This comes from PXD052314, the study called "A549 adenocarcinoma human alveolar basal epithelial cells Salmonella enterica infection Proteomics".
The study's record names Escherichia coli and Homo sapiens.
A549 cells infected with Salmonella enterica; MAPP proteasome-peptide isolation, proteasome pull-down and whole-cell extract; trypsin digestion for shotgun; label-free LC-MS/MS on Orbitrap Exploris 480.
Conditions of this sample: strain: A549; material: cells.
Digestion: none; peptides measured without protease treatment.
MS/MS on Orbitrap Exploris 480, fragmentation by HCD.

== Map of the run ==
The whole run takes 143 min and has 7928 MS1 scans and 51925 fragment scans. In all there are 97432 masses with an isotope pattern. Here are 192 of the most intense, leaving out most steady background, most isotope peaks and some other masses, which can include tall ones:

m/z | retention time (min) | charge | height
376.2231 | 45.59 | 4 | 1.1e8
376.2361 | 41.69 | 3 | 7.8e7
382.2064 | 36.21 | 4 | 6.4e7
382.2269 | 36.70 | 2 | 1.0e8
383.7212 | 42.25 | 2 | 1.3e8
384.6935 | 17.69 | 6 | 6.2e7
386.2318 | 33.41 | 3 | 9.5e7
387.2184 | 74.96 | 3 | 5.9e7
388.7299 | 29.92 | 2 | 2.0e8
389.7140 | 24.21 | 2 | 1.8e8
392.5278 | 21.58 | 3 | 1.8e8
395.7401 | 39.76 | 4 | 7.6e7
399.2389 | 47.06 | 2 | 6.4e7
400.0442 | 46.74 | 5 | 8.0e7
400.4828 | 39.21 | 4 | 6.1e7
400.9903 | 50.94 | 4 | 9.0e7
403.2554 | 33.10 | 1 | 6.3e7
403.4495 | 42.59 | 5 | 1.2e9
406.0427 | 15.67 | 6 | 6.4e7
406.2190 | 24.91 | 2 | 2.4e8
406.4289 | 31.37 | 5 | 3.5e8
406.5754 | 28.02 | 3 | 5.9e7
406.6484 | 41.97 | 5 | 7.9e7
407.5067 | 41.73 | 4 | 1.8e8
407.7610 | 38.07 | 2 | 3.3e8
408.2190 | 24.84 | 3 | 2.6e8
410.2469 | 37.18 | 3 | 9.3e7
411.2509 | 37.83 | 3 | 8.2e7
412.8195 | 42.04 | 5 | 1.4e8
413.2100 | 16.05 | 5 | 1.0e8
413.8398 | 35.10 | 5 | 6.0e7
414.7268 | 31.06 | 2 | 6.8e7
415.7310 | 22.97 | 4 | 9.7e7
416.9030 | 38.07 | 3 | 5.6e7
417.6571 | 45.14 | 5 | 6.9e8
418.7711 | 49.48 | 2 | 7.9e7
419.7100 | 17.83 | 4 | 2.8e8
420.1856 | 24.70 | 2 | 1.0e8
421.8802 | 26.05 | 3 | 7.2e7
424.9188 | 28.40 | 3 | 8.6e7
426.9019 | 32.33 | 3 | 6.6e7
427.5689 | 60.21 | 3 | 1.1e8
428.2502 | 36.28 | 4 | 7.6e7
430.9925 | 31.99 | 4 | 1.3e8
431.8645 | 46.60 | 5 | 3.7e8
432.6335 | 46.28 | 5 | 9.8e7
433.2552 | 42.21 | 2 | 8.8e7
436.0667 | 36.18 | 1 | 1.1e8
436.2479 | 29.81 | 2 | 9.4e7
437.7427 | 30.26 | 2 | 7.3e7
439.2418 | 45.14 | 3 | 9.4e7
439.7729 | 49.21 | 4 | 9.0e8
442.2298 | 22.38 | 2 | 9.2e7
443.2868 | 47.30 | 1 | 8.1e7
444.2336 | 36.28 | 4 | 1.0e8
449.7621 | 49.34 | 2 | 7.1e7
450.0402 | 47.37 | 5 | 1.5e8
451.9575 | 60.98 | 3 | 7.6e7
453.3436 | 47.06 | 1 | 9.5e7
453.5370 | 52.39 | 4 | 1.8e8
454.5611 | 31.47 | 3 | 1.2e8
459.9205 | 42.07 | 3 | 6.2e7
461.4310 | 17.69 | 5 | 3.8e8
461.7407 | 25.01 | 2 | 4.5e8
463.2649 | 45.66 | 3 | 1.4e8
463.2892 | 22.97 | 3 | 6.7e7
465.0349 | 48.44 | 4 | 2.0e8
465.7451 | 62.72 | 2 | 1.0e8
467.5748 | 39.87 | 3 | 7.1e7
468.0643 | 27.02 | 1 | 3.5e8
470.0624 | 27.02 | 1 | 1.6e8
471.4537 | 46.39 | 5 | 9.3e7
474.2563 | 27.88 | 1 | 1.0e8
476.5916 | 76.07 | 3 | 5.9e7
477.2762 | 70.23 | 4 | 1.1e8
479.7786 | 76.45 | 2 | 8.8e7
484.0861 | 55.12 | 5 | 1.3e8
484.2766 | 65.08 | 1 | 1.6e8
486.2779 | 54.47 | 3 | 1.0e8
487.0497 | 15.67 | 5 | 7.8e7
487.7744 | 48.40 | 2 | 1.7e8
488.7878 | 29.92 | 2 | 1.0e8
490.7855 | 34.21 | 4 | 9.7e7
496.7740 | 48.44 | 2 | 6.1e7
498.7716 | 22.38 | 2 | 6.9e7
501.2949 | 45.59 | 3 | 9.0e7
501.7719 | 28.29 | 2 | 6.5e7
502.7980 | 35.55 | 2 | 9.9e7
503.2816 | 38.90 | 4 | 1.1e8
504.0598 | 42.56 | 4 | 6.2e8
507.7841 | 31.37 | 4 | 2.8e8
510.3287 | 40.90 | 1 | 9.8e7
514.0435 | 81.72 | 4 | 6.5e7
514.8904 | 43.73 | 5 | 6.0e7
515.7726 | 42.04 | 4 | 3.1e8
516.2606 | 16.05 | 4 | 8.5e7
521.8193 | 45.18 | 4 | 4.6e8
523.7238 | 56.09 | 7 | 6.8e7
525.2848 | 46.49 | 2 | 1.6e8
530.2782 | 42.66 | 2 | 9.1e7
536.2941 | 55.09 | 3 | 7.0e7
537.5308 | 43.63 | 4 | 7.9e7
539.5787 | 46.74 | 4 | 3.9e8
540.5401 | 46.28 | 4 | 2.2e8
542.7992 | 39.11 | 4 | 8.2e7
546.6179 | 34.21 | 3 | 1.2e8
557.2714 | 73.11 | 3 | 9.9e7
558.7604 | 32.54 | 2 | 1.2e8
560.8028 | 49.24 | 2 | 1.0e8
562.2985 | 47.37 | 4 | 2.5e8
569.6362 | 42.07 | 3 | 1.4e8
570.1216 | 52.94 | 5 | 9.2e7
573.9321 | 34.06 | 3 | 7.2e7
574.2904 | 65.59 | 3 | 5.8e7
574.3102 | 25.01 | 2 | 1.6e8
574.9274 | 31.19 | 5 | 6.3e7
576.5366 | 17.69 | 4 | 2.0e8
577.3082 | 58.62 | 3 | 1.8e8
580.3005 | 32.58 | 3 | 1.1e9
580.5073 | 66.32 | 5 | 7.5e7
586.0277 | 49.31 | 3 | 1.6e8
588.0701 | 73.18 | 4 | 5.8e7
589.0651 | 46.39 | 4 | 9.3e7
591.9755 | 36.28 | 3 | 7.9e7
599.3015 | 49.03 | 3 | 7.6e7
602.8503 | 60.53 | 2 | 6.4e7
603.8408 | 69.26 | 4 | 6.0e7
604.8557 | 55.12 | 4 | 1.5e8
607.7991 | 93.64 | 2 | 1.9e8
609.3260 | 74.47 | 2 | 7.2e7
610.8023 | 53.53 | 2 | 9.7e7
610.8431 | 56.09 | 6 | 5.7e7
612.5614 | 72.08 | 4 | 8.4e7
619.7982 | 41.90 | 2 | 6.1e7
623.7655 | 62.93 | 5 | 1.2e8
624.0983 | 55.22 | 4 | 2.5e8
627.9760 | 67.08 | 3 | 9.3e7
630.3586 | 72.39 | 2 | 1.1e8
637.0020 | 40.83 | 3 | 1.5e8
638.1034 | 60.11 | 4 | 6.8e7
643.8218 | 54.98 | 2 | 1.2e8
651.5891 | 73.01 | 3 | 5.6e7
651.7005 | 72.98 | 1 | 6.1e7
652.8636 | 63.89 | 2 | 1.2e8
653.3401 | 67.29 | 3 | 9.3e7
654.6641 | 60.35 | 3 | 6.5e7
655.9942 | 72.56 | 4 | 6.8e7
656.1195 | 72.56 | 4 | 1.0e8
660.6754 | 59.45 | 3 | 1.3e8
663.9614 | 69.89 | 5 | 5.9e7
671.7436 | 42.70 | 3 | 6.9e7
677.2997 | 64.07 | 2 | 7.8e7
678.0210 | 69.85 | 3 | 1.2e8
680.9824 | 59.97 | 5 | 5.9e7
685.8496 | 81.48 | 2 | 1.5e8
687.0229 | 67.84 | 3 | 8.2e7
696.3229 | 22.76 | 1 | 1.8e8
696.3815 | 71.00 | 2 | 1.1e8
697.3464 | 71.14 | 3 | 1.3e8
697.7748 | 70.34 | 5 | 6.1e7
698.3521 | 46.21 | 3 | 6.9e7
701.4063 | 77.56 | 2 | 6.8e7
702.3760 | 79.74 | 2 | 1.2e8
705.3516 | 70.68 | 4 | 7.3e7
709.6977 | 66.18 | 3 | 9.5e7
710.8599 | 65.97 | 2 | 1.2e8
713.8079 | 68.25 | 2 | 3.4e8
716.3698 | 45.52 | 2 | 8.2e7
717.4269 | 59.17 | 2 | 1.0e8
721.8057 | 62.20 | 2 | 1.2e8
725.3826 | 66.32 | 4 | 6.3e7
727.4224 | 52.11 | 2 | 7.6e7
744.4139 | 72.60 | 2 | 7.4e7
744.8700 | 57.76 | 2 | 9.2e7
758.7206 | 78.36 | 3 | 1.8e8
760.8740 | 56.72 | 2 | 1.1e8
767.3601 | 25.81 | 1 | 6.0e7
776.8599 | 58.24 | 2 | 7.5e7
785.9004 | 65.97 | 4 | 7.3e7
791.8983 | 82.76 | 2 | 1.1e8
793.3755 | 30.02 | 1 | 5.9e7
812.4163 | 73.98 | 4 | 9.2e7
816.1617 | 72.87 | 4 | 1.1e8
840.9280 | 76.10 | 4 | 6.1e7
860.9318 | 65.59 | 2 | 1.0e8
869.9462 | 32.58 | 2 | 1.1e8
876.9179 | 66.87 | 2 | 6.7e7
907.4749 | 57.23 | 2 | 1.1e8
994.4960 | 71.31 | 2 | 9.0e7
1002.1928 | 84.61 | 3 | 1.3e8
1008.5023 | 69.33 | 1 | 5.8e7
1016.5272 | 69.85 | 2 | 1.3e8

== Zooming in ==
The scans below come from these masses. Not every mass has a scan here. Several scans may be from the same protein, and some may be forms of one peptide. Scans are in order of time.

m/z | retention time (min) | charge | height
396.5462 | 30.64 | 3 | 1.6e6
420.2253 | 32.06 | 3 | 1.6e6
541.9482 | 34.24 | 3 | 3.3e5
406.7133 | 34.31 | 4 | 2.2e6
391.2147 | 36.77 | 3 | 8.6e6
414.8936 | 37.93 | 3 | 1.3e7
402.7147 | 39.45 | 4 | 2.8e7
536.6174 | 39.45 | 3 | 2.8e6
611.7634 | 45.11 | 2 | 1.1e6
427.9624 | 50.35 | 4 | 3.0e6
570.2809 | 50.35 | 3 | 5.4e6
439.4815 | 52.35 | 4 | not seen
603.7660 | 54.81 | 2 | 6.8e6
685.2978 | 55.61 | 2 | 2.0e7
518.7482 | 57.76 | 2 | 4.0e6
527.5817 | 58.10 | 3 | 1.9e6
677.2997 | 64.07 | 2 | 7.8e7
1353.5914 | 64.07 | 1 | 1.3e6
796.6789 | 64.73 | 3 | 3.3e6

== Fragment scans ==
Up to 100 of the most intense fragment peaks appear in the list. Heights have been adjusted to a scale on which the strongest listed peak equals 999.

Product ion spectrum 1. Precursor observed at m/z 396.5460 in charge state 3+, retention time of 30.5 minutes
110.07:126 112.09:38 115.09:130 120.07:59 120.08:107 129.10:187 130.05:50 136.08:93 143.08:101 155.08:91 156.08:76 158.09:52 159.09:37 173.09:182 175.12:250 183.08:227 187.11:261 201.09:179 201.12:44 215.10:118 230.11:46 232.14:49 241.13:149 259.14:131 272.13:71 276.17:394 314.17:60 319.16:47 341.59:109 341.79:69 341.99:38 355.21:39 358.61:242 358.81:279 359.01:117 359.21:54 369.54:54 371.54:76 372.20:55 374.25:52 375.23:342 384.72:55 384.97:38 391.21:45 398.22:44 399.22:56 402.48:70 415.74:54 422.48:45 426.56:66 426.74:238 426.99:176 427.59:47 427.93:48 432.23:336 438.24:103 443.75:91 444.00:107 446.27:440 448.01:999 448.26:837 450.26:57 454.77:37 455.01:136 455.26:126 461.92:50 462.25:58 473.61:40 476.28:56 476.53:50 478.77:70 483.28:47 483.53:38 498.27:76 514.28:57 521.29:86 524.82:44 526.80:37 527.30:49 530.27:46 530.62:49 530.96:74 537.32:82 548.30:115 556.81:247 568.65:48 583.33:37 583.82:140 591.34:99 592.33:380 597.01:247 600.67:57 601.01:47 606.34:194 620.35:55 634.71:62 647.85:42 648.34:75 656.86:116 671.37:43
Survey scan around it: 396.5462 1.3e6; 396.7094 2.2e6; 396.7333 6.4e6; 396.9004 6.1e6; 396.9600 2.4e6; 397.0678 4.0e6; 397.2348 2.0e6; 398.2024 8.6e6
Fragment assignments: 112.09 immonium R-NH3 | 120.08 immonium F | 136.08 immonium Y | 158.09 y1-NH3 | 175.12 y1 | 259.14 b2-NH3 | 276.17 b2 | 374.25 y3 | 399.22 y6^2+ | 498.27 y8-CH4SO^2+ | 530.27 y8^2+ | 537.32 y4 | 620.35 y5-CH4SO
Assignment: KFDLM(ox)YAKR, probability 90%

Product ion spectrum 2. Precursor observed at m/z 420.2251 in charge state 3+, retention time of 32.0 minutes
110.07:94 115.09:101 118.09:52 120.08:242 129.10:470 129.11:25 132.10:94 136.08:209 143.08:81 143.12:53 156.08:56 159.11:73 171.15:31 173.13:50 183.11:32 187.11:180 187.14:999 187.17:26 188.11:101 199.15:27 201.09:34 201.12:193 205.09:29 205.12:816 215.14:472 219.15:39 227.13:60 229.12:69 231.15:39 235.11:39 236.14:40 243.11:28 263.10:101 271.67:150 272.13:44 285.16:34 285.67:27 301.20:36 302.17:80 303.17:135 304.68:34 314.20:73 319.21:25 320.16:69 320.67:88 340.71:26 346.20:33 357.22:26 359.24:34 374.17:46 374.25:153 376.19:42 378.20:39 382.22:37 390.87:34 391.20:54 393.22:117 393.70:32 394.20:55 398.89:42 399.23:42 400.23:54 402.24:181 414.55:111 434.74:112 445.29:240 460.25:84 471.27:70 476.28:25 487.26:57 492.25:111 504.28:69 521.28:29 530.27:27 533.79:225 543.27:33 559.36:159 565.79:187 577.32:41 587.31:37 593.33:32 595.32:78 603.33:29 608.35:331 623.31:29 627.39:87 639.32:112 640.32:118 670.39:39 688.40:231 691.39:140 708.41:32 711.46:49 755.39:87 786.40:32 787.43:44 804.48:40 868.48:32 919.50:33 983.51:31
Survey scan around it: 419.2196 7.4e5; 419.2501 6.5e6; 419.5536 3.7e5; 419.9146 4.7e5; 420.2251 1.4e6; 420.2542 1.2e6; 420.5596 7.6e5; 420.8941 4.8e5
Relative to scan 1, the neutral mass is about 71.04 Da heavier. Shifted by that mass, divided by the ion's charge: scan 1's y3 to 445.29 (y4 here), y4 to 608.35 (y5 here), y6^2+ to 434.74 (y7^2+ here), y8^2+ to 565.79 (y9^2+ here).
Fragment assignments: 120.08 immonium F | 129.11 immonium R | 136.08 immonium Y | 304.68 y5^2+ | 346.20 y6-CH4SO^2+ | 357.22 y3-NH3 | 374.17 b3-NH3 | 374.25 y3 | 376.19 internal FDL | 378.20 y6^2+ | 391.20 b3 | 398.89 prec-CH4SO^3+ | 399.23 prec-CH4SO^3+ 13C | 414.55 prec-NH3^3+ | 434.74 y7^2+ | 445.29 y4 | 460.25 y8-CH4SO^2+ | 487.26 b4-NH3 | 492.25 y8^2+ | 504.28 b4 | 533.79 y9-CH4SO^2+ | 565.79 y9^2+ | 608.35 y5 | 691.39 y6-CH4SO | 755.39 y6 | 804.48 y7-CH4SO | 868.48 y7 | 919.50 y8-CH4SO
Assignment: KFDLM(ox)YAKRA, probability 99%

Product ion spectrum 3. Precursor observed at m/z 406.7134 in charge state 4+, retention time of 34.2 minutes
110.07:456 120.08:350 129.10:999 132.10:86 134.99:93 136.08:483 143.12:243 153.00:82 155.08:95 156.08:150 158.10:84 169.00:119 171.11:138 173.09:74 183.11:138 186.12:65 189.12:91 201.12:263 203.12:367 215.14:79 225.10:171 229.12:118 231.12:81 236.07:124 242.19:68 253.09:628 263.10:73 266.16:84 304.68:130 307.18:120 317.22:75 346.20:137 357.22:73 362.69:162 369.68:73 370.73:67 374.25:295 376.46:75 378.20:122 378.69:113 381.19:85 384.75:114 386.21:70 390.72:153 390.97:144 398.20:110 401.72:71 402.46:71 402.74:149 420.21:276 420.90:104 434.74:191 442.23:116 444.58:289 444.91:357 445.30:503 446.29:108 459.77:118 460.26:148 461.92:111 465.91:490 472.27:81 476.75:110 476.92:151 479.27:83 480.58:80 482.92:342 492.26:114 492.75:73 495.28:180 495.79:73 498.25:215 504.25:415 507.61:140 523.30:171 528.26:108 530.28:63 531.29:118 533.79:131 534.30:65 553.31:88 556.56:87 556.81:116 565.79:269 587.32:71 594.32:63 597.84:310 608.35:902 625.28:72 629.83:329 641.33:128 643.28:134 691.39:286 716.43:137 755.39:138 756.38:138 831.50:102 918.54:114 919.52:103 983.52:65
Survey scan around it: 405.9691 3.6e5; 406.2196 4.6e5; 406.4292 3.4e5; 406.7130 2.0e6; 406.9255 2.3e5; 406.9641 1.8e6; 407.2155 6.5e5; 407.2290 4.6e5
Relative to scan 2, this peptide measures about 365.17 Da heavier. The peaks in common include scan 2's y3, y4, y5, y5^2+, y6, y6^2+, y7^2+ and y9^2+. Shifted by that mass: scan 2's b3 to 756.38 (b6 here).
Fragment assignments: 110.07 immonium H | 120.08 immonium F | 136.08 immonium Y | 201.12 a2 | 229.12 b2 | 304.68 y5^2+ | 346.20 y6-CH4SO^2+ | 357.22 y3-NH3 | 369.68 b6-H2O^2+ | 374.25 y3 | 378.20 y6^2+ | 378.69 b6^2+ | 381.19 internal DHK | 402.46 prec-NH3^4+ | 402.74 y7-CH4SO^2+ | 434.74 y7^2+ | 445.30 y4 | 465.91 y11^3+ | 504.25 y12^3+ | 528.26 internal DHKF | 533.79 y9-CH4SO^2+ | 565.79 y9^2+ | 597.84 y10-CH4SO^2+ | 608.35 y5 | 629.83 y10^2+ | 641.33 b5 | 691.39 y6-CH4SO | 755.39 y6 | 756.38 b6 | 983.52 y8
Assignment: LDHKFDLM(ox)YAKRA, probability 99%

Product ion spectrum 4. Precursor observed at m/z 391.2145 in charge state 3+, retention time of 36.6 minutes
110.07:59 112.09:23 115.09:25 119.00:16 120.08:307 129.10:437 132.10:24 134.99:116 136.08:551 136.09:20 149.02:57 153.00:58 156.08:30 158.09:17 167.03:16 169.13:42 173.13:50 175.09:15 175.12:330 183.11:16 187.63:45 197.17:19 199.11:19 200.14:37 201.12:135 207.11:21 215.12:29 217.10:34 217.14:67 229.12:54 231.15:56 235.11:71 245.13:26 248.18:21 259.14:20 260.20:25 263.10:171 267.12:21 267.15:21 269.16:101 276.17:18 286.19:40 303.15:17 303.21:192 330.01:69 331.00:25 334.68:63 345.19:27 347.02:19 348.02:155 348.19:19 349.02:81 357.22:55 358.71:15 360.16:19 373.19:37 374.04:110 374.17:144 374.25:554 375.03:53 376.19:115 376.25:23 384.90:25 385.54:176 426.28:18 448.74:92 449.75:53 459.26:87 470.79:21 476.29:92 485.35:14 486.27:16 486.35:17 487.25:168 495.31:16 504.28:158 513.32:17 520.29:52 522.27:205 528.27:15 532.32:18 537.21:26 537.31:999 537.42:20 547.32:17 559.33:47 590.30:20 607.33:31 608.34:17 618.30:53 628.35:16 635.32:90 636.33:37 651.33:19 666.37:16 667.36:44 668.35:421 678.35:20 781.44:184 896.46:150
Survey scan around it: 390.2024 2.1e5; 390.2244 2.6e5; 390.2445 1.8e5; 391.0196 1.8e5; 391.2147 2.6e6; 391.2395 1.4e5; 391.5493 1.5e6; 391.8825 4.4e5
Relative to scan 1, this peptide measures about 15.99 Da lighter. The peaks in common include scan 1's b2, y1, y3 and y4. Shifted by that mass, divided by the ion's charge: scan 1's y8^2+ to 522.27.
Fragment assignments: 112.09 immonium R-NH3 | 120.08 immonium F | 136.08 immonium Y | 158.09 y1-NH3 | 175.12 y1 | 187.63 y3^2+ | 200.14 internal AK | 201.12 internal DL-CO | 207.11 internal YA-CO | 217.14 internal LM-CO | 229.12 internal DL | 235.11 internal YA | 245.13 internal LM | 248.18 a2 | 259.14 b2-NH3 | 263.10 internal FD | 269.16 y4^2+ | 276.17 b2 | 286.19 y2-NH3 | 303.21 y2 | 334.68 y5^2+ | 357.22 y3-NH3 | 360.16 internal DLM | 373.19 b3-H2O | 374.17 b3-NH3 | 374.25 y3 | 376.19 internal FDL | 385.54 prec-NH3^3+ | 448.74 y7^2+ | 476.29 a4 | 486.27 b4-H2O | 487.25 b4-NH3 | 504.28 b4 | 520.29 y4-NH3 | 522.27 y8^2+ | 537.31 y4 | 607.33 a5 | 618.30 b5-NH3 | 635.32 b5 | 651.33 y5-NH3 | 668.35 y5 | 781.44 y6 | 896.46 y7
Assignment: KFDLMYAKR, probability 99%

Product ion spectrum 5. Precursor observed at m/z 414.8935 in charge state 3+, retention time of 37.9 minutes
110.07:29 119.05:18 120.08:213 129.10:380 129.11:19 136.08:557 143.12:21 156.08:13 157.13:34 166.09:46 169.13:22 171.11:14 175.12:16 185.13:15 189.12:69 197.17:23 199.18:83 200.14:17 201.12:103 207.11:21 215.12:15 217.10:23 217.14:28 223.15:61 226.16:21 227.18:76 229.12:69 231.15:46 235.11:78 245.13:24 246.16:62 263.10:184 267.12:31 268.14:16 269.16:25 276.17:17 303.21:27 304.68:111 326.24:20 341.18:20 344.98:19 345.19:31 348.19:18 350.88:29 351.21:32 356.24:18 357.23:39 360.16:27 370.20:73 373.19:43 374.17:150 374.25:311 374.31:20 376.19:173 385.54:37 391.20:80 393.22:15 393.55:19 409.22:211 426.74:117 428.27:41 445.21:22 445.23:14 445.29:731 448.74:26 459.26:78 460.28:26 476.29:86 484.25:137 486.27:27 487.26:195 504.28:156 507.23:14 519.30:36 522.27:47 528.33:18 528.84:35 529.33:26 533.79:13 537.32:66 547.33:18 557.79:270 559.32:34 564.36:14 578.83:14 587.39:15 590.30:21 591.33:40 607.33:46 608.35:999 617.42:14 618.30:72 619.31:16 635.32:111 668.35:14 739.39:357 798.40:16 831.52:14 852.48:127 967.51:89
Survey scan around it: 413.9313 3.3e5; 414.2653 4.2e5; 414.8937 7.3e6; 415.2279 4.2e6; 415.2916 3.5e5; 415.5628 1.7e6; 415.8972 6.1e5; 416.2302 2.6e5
Against scan 2, this peptide measures about 15.99 Da lighter. Recurring here: scan 2's b3, b4, y3, y4, y5 and y5^2+. Moved by the same mass, divided by the ion's charge: scan 2's y6 to 739.39, y6^2+ to 370.20, y7 to 852.48, y7^2+ to 426.74, y8^2+ to 484.25.
Fragment assignments: 120.08 immonium F | 129.11 immonium R | 136.08 immonium Y | 200.14 internal AK | 201.12 internal DL-CO | 207.11 internal YA-CO | 217.14 internal LM-CO | 223.15 y4^2+ | 229.12 internal DL | 235.11 internal YA | 245.13 internal LM | 246.16 y2 | 263.10 internal FD | 276.17 b2 | 304.68 y5^2+ | 357.23 y3-NH3 | 360.16 internal DLM | 370.20 y6^2+ | 373.19 b3-H2O | 374.17 b3-NH3 | 374.25 y3 | 376.19 internal FDL | 391.20 b3 | 409.22 prec-NH3^3+ | 426.74 y7^2+ | 445.29 y4 | 476.29 a4 | 484.25 y8^2+ | 486.27 b4-H2O | 487.26 b4-NH3 | 504.28 b4 | 507.23 internal FDLM | 557.79 y9^2+ | 591.33 y5-NH3 | 607.33 a5 | 608.35 y5 | 618.30 b5-NH3 | 635.32 b5 | 739.39 y6 | 852.48 y7 | 967.51 y8
Assignment: KFDLMYAKRA, probability 99%

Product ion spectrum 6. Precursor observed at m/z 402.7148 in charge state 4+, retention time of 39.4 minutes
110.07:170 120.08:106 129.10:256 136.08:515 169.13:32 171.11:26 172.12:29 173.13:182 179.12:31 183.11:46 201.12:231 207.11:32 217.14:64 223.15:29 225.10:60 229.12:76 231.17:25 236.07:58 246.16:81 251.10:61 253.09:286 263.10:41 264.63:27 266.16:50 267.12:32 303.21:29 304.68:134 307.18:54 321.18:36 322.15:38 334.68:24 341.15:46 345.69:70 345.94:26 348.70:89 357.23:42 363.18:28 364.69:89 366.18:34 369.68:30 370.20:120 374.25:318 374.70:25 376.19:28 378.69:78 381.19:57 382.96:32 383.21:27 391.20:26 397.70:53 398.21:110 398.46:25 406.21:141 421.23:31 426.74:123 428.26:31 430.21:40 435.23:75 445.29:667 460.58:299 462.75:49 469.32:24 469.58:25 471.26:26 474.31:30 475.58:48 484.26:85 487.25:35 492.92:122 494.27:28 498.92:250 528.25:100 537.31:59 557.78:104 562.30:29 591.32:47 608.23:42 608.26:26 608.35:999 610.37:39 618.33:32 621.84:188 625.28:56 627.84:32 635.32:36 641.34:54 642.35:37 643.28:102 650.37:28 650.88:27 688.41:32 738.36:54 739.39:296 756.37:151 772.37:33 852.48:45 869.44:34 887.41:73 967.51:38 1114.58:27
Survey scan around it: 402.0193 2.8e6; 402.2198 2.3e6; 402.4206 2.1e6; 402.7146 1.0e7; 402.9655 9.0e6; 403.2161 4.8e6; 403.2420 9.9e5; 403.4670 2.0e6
Relative to scan 3, the neutral mass is about 15.99 Da lighter. The peaks in common include that scan's b2, b5, b6, b6^2+, y3, y4, y5 and y5^2+. Shifted by that mass, divided by the ion's charge: scan 3's y6 to 739.39, y6^2+ to 370.20, y7^2+ to 426.74, y8 to 967.51, y9^2+ to 557.78.
Fragment assignments: 110.07 immonium H | 120.08 immonium F | 136.08 immonium Y | 179.12 y3-NH3^2+ | 201.12 a2 | 223.15 y4^2+ | 225.10 internal DH-CO | 229.12 b2 | 246.16 y2 | 253.09 internal DH | 263.10 internal FD | 266.16 internal HK | 304.68 y5^2+ | 321.18 b5^2+ | 345.69 y11^4+ | 345.94 y11^4+ 13C | 357.23 y3-NH3 | 366.18 b3 | 369.68 b6-H2O^2+ | 370.20 y6^2+ | 374.25 y3 | 376.19 internal FDL | 378.69 b6^2+ | 381.19 internal DHK | 391.20 internal KFD | 398.21 prec-H2O^4+ | 398.46 prec-NH3^4+ | 426.74 y7^2+ | 428.26 y4-NH3 | 435.23 b7^2+ | 445.29 y4 | 460.58 y11^3+ | 484.26 y8^2+ | 494.27 b4 | 498.92 y12^3+ | 528.25 internal DHKF | 557.78 y9^2+ | 591.32 y5-NH3 | 608.35 y5 | 621.84 y10^2+ | 641.34 b5 | 738.36 b6-H2O | 739.39 y6 | 756.37 b6 | 852.48 y7 | 967.51 y8 | 1114.58 y9
Assignment: LDHKFDLMYAKRA, probability 99%

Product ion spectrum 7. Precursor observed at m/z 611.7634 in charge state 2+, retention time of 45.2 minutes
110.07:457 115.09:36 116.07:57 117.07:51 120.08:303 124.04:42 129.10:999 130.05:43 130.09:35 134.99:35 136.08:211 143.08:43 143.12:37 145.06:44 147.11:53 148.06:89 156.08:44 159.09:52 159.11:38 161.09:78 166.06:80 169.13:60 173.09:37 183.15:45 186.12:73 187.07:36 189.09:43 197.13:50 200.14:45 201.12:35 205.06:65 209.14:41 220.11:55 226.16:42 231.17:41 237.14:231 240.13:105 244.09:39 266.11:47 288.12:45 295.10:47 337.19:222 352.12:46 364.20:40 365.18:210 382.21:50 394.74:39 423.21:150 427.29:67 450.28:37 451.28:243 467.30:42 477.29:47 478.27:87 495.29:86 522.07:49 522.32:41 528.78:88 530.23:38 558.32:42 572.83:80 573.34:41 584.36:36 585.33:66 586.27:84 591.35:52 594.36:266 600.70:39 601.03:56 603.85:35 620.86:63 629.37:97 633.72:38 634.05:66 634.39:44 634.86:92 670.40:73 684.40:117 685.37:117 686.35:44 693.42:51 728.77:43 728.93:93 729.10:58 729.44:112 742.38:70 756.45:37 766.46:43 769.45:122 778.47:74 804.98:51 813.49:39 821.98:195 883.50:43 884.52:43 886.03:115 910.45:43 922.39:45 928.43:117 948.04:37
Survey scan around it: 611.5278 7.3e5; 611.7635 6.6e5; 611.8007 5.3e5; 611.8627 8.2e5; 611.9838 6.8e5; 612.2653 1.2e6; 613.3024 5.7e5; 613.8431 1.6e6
Fragment assignments: 110.07 immonium H | 130.05 y1-H2O | 136.08 immonium Y | 148.06 y1 | 159.09 immonium W | 209.14 a2 | 237.14 b2 | 288.12 y3-CH4SO | 295.10 y2 | 352.12 y3 | 423.21 b3 | 586.27 b4 | 922.39 y8-CH4SO | 928.43 b8
Assignment: VHWYVGEGM(ox)E, probability 99%

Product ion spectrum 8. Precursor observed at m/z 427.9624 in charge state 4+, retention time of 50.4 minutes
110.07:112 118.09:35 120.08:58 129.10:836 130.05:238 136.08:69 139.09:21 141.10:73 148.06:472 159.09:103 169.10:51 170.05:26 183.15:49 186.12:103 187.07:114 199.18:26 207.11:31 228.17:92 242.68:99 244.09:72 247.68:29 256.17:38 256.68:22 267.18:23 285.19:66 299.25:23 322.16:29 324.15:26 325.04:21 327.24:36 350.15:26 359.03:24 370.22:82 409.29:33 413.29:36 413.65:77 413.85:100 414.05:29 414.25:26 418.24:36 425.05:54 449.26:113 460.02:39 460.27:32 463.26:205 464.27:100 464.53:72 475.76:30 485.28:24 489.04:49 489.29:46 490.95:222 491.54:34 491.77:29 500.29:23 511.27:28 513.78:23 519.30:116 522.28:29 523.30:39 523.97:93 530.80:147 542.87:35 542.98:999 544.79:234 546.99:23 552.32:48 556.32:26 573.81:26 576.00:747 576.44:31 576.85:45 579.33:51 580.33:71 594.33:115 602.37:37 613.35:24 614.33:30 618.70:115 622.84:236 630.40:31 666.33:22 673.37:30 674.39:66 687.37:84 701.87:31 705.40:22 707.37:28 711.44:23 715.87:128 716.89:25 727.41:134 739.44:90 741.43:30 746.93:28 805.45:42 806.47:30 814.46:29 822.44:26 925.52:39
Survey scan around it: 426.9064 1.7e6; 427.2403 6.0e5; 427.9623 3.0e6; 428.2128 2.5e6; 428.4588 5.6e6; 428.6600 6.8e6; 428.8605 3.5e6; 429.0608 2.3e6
Fragment assignments: 110.07 immonium H | 120.08 immonium F | 130.05 y1-H2O | 136.08 immonium Y | 148.06 y1 | 159.09 immonium W | 244.09 internal GEG | 370.22 b6^2+ | 463.26 b7^2+ | 544.79 b8^2+ | 594.33 b9^2+ | 602.37 b5 | 614.33 b10-NH3^2+ | 622.84 b10^2+ | 687.37 b11^2+ | 707.37 b12-NH3^2+ | 715.87 b12^2+ | 739.44 b6 | 925.52 b7
Assignment: KRAFVHWYVGEGME, probability 99%

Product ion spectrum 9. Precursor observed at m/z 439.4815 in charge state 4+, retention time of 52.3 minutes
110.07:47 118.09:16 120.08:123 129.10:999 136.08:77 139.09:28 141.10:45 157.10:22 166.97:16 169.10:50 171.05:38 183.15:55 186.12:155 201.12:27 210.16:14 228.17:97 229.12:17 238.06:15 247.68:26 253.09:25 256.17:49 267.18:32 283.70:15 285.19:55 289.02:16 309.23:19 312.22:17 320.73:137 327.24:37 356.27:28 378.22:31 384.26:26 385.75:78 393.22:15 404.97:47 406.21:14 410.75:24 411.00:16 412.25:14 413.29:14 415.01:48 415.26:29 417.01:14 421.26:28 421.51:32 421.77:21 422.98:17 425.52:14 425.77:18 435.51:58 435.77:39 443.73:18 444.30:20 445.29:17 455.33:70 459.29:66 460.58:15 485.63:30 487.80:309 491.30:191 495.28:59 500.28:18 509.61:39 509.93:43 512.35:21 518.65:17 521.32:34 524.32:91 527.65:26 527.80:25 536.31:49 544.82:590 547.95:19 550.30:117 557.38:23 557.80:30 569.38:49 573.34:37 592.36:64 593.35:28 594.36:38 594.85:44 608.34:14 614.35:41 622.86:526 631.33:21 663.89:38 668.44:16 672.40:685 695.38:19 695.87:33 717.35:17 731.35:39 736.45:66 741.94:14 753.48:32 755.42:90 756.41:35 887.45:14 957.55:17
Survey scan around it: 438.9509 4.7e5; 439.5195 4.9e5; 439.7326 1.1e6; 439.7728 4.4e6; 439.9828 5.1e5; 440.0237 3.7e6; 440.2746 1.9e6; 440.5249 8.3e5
Against scan 6, this peptide measures about 147.07 Da heavier. The peaks in common include that scan's b2. Shifted by that mass, divided by the ion's charge: that scan's y2 to 393.22 (y3 here), y3 to 521.32 (y4 here), y4 to 592.36 (y5 here), y5 to 755.42 (y6 here), y5^2+ to 378.22 (y6^2+ here).
Fragment assignments: 110.07 immonium H | 120.08 immonium F | 136.08 immonium Y | 201.12 a2 | 229.12 b2 | 378.22 y6^2+ | 393.22 y3 | 443.73 y7^2+ | 500.28 y8^2+ | 509.61 y12^3+ | 521.32 y4 | 547.95 y13^3+ | 557.80 y9^2+ | 592.36 y5 | 631.33 y10^2+ | 695.38 y11^2+ | 755.42 y6
Assignment: LDHKFDLMYAKRAF, probability 90%
Likely also present: GKVKVGVNGFGRIGRLV (4+, m/z 439.77): 118.09 y1 | 186.12 b2 | 285.19 b3 | 413.29 b4 | 444.30 y4 | 512.35 b5 | 557.38 y5 | 569.38 b6 | 668.44 b7

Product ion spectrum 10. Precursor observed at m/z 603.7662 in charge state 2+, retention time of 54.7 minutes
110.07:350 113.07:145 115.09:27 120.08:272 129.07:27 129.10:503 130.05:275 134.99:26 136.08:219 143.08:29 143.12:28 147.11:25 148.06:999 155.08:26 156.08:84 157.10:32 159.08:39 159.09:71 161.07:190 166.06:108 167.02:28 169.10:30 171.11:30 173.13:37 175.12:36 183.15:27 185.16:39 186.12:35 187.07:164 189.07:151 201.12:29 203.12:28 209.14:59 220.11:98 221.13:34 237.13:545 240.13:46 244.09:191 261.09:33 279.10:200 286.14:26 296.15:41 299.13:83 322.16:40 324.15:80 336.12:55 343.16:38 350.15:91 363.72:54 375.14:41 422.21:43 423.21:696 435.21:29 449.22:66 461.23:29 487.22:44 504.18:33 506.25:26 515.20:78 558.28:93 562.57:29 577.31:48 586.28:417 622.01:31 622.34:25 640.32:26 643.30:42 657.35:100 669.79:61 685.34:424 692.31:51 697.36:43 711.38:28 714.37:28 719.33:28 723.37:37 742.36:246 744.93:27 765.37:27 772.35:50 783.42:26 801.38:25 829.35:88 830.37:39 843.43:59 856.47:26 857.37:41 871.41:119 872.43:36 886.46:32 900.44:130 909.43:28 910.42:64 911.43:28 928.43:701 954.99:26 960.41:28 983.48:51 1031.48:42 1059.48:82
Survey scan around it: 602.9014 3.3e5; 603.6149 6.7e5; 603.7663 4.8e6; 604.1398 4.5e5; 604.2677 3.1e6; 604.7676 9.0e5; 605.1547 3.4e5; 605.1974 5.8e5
Relative to scan 7, the neutral mass is about 15.99 Da lighter. Recurring here: scan 7's b2, b3, b4, b8 and y1. Shifted by that mass: that scan's y2 to 279.10, y3 to 336.12.
Fragment assignments: 110.07 immonium H | 129.10 internal VG-CO | 130.05 y1-H2O | 136.08 immonium Y | 148.06 y1 | 157.10 internal VG | 159.08 internal GE-CO | 159.09 immonium W | 161.07 internal GM-CO | 187.07 internal GE | 189.07 internal GM | 209.14 a2 | 237.13 b2 | 244.09 internal GEG | 261.09 y2-H2O | 279.10 y2 | 286.14 internal VGE | 296.15 internal HW-CO | 322.16 internal WY-CO | 324.15 internal HW | 336.12 y3 | 343.16 internal VGEG | 350.15 internal WY | 375.14 internal GEGM | 423.21 b3 | 449.22 internal WYV | 504.18 y5-H2O | 558.28 a4 | 586.28 b4 | 657.35 a5 | 685.34 b5 | 714.37 a6 | 742.36 b6 | 871.41 b7 | 900.44 a8 | 910.42 b8-H2O | 928.43 b8 | 1059.48 b9
Assignment: VHWYVGEGME, probability 99%

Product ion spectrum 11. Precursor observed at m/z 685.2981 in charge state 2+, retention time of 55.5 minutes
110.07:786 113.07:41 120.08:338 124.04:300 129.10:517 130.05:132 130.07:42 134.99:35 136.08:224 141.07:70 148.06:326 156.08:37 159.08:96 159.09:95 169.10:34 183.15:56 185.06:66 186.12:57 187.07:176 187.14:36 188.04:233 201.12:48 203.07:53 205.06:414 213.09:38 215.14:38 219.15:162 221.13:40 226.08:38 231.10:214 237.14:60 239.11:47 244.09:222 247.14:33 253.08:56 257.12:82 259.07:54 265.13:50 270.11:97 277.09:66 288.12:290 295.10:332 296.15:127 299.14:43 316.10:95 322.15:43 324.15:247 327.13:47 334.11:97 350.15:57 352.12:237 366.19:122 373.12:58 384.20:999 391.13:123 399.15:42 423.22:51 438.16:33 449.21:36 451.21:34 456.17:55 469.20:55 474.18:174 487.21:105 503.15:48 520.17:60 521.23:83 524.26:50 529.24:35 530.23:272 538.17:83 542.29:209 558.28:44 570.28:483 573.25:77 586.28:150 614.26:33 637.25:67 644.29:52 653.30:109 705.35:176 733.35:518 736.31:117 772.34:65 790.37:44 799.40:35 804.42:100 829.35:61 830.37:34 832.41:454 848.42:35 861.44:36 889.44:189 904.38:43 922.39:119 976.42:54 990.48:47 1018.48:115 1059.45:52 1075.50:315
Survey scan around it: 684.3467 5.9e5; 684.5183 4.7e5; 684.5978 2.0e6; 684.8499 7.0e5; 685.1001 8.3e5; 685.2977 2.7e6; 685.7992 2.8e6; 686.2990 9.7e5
Compared with scan 7, the neutral mass is about 147.07 Da heavier. Recurring here: scan 7's y1, y2 and y3. Moved by the same mass: that scan's b2 to 384.20 (b3 here), b3 to 570.28 (b4 here), b4 to 733.35 (b5 here), b8 to 1075.50 (b9 here).
Fragment assignments: 110.07 immonium H | 120.08 immonium F | 130.05 y1-H2O | 136.08 immonium Y | 148.06 y1 | 159.08 internal GE-CO | 159.09 immonium W | 187.07 internal GE | 205.06 internal GM(ox) | 219.15 a2 | 226.08 internal GEG-H2O | 231.10 y2-CH4SO | 237.14 internal VH | 244.09 internal GEG | 247.14 b2 | 277.09 y2-H2O | 288.12 y3-CH4SO | 295.10 y2 | 296.15 internal HW-CO | 322.15 internal WY-CO | 324.15 internal HW | 334.11 y3-H2O | 350.15 internal WY | 352.12 y3 | 366.19 b3-H2O | 384.20 b3 | 391.13 internal GEGM(ox) | 423.22 internal VHW | 474.18 y5-CH4SO | 487.21 internal HWY | 520.17 y5-H2O | 529.24 b9-H2O^2+ | 542.29 a4 | 570.28 b4 | 573.25 y6-CH4SO | 586.28 internal VHWY | 637.25 y6 | 653.30 prec-CH4SO^2+ | 705.35 a5 | 733.35 b5 | 736.31 y7-CH4SO | 804.42 a6 | 832.41 b6 | 861.44 a7 | 889.44 b7 | 922.39 y8-CH4SO | 990.48 a8 | 1018.48 b8 | 1059.45 y9-CH4SO | 1075.50 b9
Assignment: FVHWYVGEGM(ox)E, probability 99%

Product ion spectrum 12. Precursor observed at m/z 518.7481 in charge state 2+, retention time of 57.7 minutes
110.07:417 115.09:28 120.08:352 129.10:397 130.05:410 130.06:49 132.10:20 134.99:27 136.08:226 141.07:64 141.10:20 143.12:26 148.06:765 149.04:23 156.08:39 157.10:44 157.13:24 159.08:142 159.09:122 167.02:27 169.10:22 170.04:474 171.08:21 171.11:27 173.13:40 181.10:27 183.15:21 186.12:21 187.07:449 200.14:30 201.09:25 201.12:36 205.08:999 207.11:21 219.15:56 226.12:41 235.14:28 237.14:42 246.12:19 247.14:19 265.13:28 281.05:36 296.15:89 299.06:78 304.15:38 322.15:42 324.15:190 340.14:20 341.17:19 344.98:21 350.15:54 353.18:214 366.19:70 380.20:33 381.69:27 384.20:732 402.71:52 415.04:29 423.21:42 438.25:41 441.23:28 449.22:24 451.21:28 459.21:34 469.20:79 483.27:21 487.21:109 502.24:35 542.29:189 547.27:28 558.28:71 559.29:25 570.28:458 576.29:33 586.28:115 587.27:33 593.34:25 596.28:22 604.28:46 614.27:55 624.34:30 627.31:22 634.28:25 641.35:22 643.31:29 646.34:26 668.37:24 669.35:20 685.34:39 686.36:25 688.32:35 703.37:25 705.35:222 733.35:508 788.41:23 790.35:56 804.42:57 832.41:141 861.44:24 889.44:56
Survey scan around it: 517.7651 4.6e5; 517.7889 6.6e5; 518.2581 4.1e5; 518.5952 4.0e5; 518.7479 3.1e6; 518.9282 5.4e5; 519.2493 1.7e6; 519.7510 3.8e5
Compared with scan 11, this peptide measures about 333.10 Da lighter. Recurring here: scan 11's b2, b3, b4, b5, b6, b7 and y1. Moved by the same mass: that scan's y6 to 304.15 (y3 here).
Fragment assignments: 110.07 immonium H | 120.08 immonium F | 129.10 internal VG-CO | 130.05 y1-H2O | 136.08 immonium Y | 148.06 y1 | 157.10 internal VG | 159.09 immonium W | 187.07 y2-H2O | 205.08 y2 | 219.15 a2 | 237.14 internal VH | 247.14 b2 | 296.15 internal HW-CO | 304.15 y3 | 322.15 internal WY-CO | 324.15 internal HW | 350.15 internal WY | 366.19 b3-H2O | 384.20 b3 | 423.21 internal VHW | 449.22 internal WYV | 487.21 internal HWY | 542.29 a4 | 570.28 b4 | 586.28 internal VHWY | 705.35 a5 | 733.35 b5 | 790.35 y6 | 804.42 a6 | 832.41 b6 | 861.44 a7 | 889.44 b7
Assignment: FVHWYVGE, probability 99%

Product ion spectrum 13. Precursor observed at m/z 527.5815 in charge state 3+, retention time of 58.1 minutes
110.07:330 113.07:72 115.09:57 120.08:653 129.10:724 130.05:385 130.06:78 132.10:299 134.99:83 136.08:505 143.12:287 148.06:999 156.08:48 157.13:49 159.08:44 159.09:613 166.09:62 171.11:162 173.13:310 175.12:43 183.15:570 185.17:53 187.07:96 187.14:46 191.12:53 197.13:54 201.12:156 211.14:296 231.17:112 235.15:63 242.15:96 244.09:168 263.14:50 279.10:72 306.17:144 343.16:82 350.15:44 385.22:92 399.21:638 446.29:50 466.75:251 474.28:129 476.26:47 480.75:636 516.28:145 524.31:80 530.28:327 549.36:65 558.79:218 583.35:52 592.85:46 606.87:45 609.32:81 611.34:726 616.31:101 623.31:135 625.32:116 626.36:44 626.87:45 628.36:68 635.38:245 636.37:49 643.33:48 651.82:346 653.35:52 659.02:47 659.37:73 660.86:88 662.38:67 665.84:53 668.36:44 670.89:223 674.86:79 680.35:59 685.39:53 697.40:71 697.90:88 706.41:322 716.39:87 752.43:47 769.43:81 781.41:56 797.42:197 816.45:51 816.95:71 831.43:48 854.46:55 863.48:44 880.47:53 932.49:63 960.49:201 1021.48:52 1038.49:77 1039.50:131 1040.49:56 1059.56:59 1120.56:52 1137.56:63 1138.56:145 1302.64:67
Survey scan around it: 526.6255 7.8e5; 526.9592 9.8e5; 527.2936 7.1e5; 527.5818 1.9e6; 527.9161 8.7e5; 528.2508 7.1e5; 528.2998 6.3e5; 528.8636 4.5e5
Against scan 8, this peptide measures about 128.10 Da lighter. Shared peaks include scan 8's y1. Moved by the same mass, divided by the ion's charge: scan 8's b5 to 474.28 (b4 here), b6 to 611.34 (b5 here), b6^2+ to 306.17 (b5^2+ here), b7 to 797.42 (b6 here), b7^2+ to 399.21 (b6^2+ here).
Fragment assignments: 110.07 immonium H | 120.08 immonium F | 130.05 y1-H2O | 136.08 immonium Y | 148.06 y1 | 159.08 internal GE-CO | 159.09 immonium W | 187.07 internal GE | 235.15 internal YV-CO | 244.09 internal GEG | 263.14 internal YV | 279.10 y2 | 306.17 b5^2+ | 343.16 internal VGEG | 350.15 internal WY | 399.21 b6^2+ | 474.28 b4 | 480.75 b7^2+ | 530.28 b8^2+ | 558.79 b9^2+ | 583.35 a5 | 611.34 b5 | 623.31 b10^2+ | 651.82 b11^2+ | 769.43 a6 | 797.42 b6 | 932.49 a7 | 960.49 b7 | 1059.56 b8 | 1302.64 b11
Assignment: RAFVHWYVGEGME, probability 99%

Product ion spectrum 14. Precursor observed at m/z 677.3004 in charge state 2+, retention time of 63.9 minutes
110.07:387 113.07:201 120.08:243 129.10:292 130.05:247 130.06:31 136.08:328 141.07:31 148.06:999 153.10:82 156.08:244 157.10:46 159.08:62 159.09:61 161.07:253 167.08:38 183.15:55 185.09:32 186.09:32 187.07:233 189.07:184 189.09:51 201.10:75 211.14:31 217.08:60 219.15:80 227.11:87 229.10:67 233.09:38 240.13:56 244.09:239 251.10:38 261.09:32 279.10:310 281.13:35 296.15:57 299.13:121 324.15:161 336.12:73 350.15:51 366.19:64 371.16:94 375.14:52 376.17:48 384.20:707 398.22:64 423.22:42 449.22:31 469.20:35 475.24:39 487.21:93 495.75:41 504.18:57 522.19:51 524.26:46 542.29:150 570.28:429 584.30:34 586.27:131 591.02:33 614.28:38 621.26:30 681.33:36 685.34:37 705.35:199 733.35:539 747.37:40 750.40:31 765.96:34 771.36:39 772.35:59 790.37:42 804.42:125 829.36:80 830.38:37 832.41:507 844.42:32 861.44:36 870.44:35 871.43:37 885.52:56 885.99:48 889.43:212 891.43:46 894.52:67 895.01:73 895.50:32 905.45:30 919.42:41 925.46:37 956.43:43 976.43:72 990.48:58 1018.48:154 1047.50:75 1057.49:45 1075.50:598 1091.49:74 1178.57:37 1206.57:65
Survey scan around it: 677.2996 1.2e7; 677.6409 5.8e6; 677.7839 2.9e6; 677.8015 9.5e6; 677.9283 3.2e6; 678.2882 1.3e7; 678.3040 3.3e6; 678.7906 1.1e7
Compared with scan 11, the neutral mass is about 16.00 Da lighter. Shared peaks include that scan's b3, b4, b5, b6, b7, b8, b9 and y1. Moved by the same mass: scan 11's y2 to 279.10, y3 to 336.12, y6 to 621.26.
Fragment assignments: 110.07 immonium H | 120.08 immonium F | 129.10 internal VG-CO | 130.05 y1-H2O | 136.08 immonium Y | 148.06 y1 | 157.10 internal VG | 159.08 internal GE-CO | 159.09 immonium W | 161.07 internal GM-CO | 187.07 internal GE | 189.07 internal GM | 219.15 a2 | 244.09 internal GEG | 261.09 y2-H2O | 279.10 y2 | 296.15 internal HW-CO | 324.15 internal HW | 336.12 y3 | 350.15 internal WY | 366.19 b3-H2O | 375.14 internal GEGM | 384.20 b3 | 423.22 internal VHW | 449.22 internal WYV | 487.21 internal HWY | 504.18 y5-H2O | 522.19 y5 | 542.29 a4 | 570.28 b4 | 586.27 internal VHWY | 621.26 y6 | 705.35 a5 | 733.35 b5 | 804.42 a6 | 832.41 b6 | 861.44 a7 | 871.43 b7-H2O | 889.43 b7 | 1018.48 b8 | 1047.50 a9 | 1057.49 b9-H2O | 1075.50 b9
Assignment: FVHWYVGEGME, probability 99%

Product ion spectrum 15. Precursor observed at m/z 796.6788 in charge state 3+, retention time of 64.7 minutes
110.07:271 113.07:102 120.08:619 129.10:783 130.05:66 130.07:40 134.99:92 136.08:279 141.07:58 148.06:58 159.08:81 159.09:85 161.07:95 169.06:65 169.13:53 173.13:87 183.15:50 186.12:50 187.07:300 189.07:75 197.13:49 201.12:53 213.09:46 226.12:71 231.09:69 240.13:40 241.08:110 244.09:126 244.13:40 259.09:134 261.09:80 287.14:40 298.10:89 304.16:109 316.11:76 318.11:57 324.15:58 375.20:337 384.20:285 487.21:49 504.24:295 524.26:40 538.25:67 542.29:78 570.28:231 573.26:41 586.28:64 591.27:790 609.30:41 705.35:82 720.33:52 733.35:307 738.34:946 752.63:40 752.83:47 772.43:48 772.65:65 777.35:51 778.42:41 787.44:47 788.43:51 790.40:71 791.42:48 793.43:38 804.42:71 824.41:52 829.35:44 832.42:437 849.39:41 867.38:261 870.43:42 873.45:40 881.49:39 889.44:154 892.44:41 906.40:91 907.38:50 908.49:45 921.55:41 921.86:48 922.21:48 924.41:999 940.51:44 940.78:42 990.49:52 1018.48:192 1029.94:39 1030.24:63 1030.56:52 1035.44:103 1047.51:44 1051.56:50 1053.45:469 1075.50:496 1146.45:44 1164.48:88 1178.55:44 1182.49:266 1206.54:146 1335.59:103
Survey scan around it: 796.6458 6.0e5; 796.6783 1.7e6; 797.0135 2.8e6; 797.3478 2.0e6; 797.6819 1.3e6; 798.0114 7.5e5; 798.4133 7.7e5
Against scan 14, the neutral mass is about 1034.43 Da heavier. Recurring here: that scan's b3, b4, b5, b6, b7, b8, b9 and y1.
Fragment assignments: 110.07 immonium H | 120.08 immonium F | 130.05 y1-H2O | 136.08 immonium Y | 148.06 y1 | 159.08 internal GE-CO | 159.09 immonium W | 161.07 internal GM-CO | 169.06 internal GE-H2O | 187.07 internal GE | 189.07 internal GM | 241.08 internal EE-H2O | 244.09 internal GEG | 259.09 internal EE | 261.09 internal ME | 287.14 y2-NH3 | 298.10 internal EEG-H2O | 304.16 y2 | 316.11 internal EEG | 318.11 internal EGM | 324.15 internal HW | 375.20 y3 | 384.20 b3 | 487.21 internal HWY | 504.24 y4 | 538.25 b9^2+ | 542.29 a4 | 570.28 b4 | 573.26 y5-H2O | 586.28 internal VHWY | 591.27 y5 | 705.35 a5 | 720.33 y6-H2O | 733.35 b5 | 738.34 y6 | 804.42 a6 | 832.42 b6 | 867.38 y7 | 889.44 b7 | 906.40 y8-H2O | 907.38 y8-NH3 | 924.41 y8 | 990.49 a8 | 1018.48 b8 | 1035.44 y9-H2O | 1047.51 a9 | 1053.45 y9 | 1075.50 b9 | 1164.48 y10-H2O | 1178.55 a10 | 1182.49 y10 | 1206.54 b10 | 1335.59 b11
Assignment: FVHWYVGEGMEEGEFSEARE, probability 99%

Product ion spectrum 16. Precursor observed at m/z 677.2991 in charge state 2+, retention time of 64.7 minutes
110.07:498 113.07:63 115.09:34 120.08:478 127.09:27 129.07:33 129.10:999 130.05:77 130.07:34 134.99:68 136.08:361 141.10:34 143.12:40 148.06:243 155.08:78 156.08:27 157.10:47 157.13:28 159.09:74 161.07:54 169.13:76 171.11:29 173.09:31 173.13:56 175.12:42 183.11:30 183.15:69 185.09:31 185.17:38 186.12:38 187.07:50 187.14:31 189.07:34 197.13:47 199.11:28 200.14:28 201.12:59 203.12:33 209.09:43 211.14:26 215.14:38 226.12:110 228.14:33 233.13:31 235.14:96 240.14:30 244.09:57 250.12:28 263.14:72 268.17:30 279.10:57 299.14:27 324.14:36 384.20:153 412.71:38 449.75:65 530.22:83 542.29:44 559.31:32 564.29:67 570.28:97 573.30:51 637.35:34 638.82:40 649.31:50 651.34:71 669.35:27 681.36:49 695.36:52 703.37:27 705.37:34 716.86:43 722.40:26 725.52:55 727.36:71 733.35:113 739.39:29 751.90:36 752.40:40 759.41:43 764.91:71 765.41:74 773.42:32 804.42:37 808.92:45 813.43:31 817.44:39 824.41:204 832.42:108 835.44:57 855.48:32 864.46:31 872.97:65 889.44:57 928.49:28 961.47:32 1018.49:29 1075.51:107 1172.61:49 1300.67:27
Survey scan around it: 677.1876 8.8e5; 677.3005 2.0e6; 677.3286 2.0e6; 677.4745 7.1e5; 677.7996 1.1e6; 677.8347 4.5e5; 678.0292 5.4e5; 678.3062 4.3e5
Same precursor as scan 14. Recurring here: that scan's b4, b5, b6, b7, b8, b9, y1 and y2.
Fragment assignments: 110.07 immonium H | 120.08 immonium F | 130.05 y1-H2O | 136.08 immonium Y | 148.06 y1 | 159.09 immonium W | 244.09 internal GEG | 279.10 y2 | 384.20 b3 | 542.29 a4 | 570.28 b4 | 733.35 b5 | 804.42 a6 | 832.42 b6 | 889.44 b7 | 1018.49 b8 | 1075.51 b9
Assignment: FVHWYVGEGME, probability 99%

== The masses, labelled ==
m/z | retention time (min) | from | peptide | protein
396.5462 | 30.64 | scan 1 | KFDLM(ox)YAKR | TUBA1B (or a close relative)
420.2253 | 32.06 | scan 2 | KFDLM(ox)YAKRA | TUBA1B (or a close relative)
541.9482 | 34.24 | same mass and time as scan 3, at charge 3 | LDHKFDLM(ox)YAKRA | TUBA1B (or a close relative)
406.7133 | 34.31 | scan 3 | LDHKFDLM(ox)YAKRA | TUBA1B (or a close relative)
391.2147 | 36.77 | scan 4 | KFDLMYAKR | TUBA1B (or a close relative)
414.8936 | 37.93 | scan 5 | KFDLMYAKRA | TUBA1B (or a close relative)
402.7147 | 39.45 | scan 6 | LDHKFDLMYAKRA | TUBA1B (or a close relative)
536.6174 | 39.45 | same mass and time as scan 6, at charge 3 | LDHKFDLMYAKRA | TUBA1B (or a close relative)
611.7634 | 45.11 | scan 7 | VHWYVGEGM(ox)E | TUBA1B (or a close relative)
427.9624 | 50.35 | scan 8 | KRAFVHWYVGEGME | TUBA1B (or a close relative)
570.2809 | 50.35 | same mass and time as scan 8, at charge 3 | KRAFVHWYVGEGME | TUBA1B (or a close relative)
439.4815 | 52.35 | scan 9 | LDHKFDLMYAKRAF | TUBA1B (or a close relative)
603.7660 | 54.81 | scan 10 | VHWYVGEGME | TUBA1B (or a close relative)
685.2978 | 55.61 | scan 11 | FVHWYVGEGM(ox)E | TUBA1B (or a close relative)
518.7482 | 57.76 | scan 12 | FVHWYVGE | TUBA1B (or a close relative)
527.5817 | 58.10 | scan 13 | RAFVHWYVGEGME | TUBA1B (or a close relative)
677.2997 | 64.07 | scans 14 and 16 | FVHWYVGEGME | TUBA1B (or a close relative)
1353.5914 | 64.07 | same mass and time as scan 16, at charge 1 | FVHWYVGEGME | TUBA1B (or a close relative)
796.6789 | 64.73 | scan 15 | FVHWYVGEGMEEGEFSEARE | TUBA1B (or a close relative)

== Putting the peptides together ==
- Scans 1, 2, 3, 4, 5, 6, 7, 8, 9, 10, 11, 12, 13, 14, 15 and 16: 10 peptides of Tubulin alpha-1B chain (TUBA1B, P68363). These scans cover residues 391-423 of its 451 residues. Each could also come from a close relative.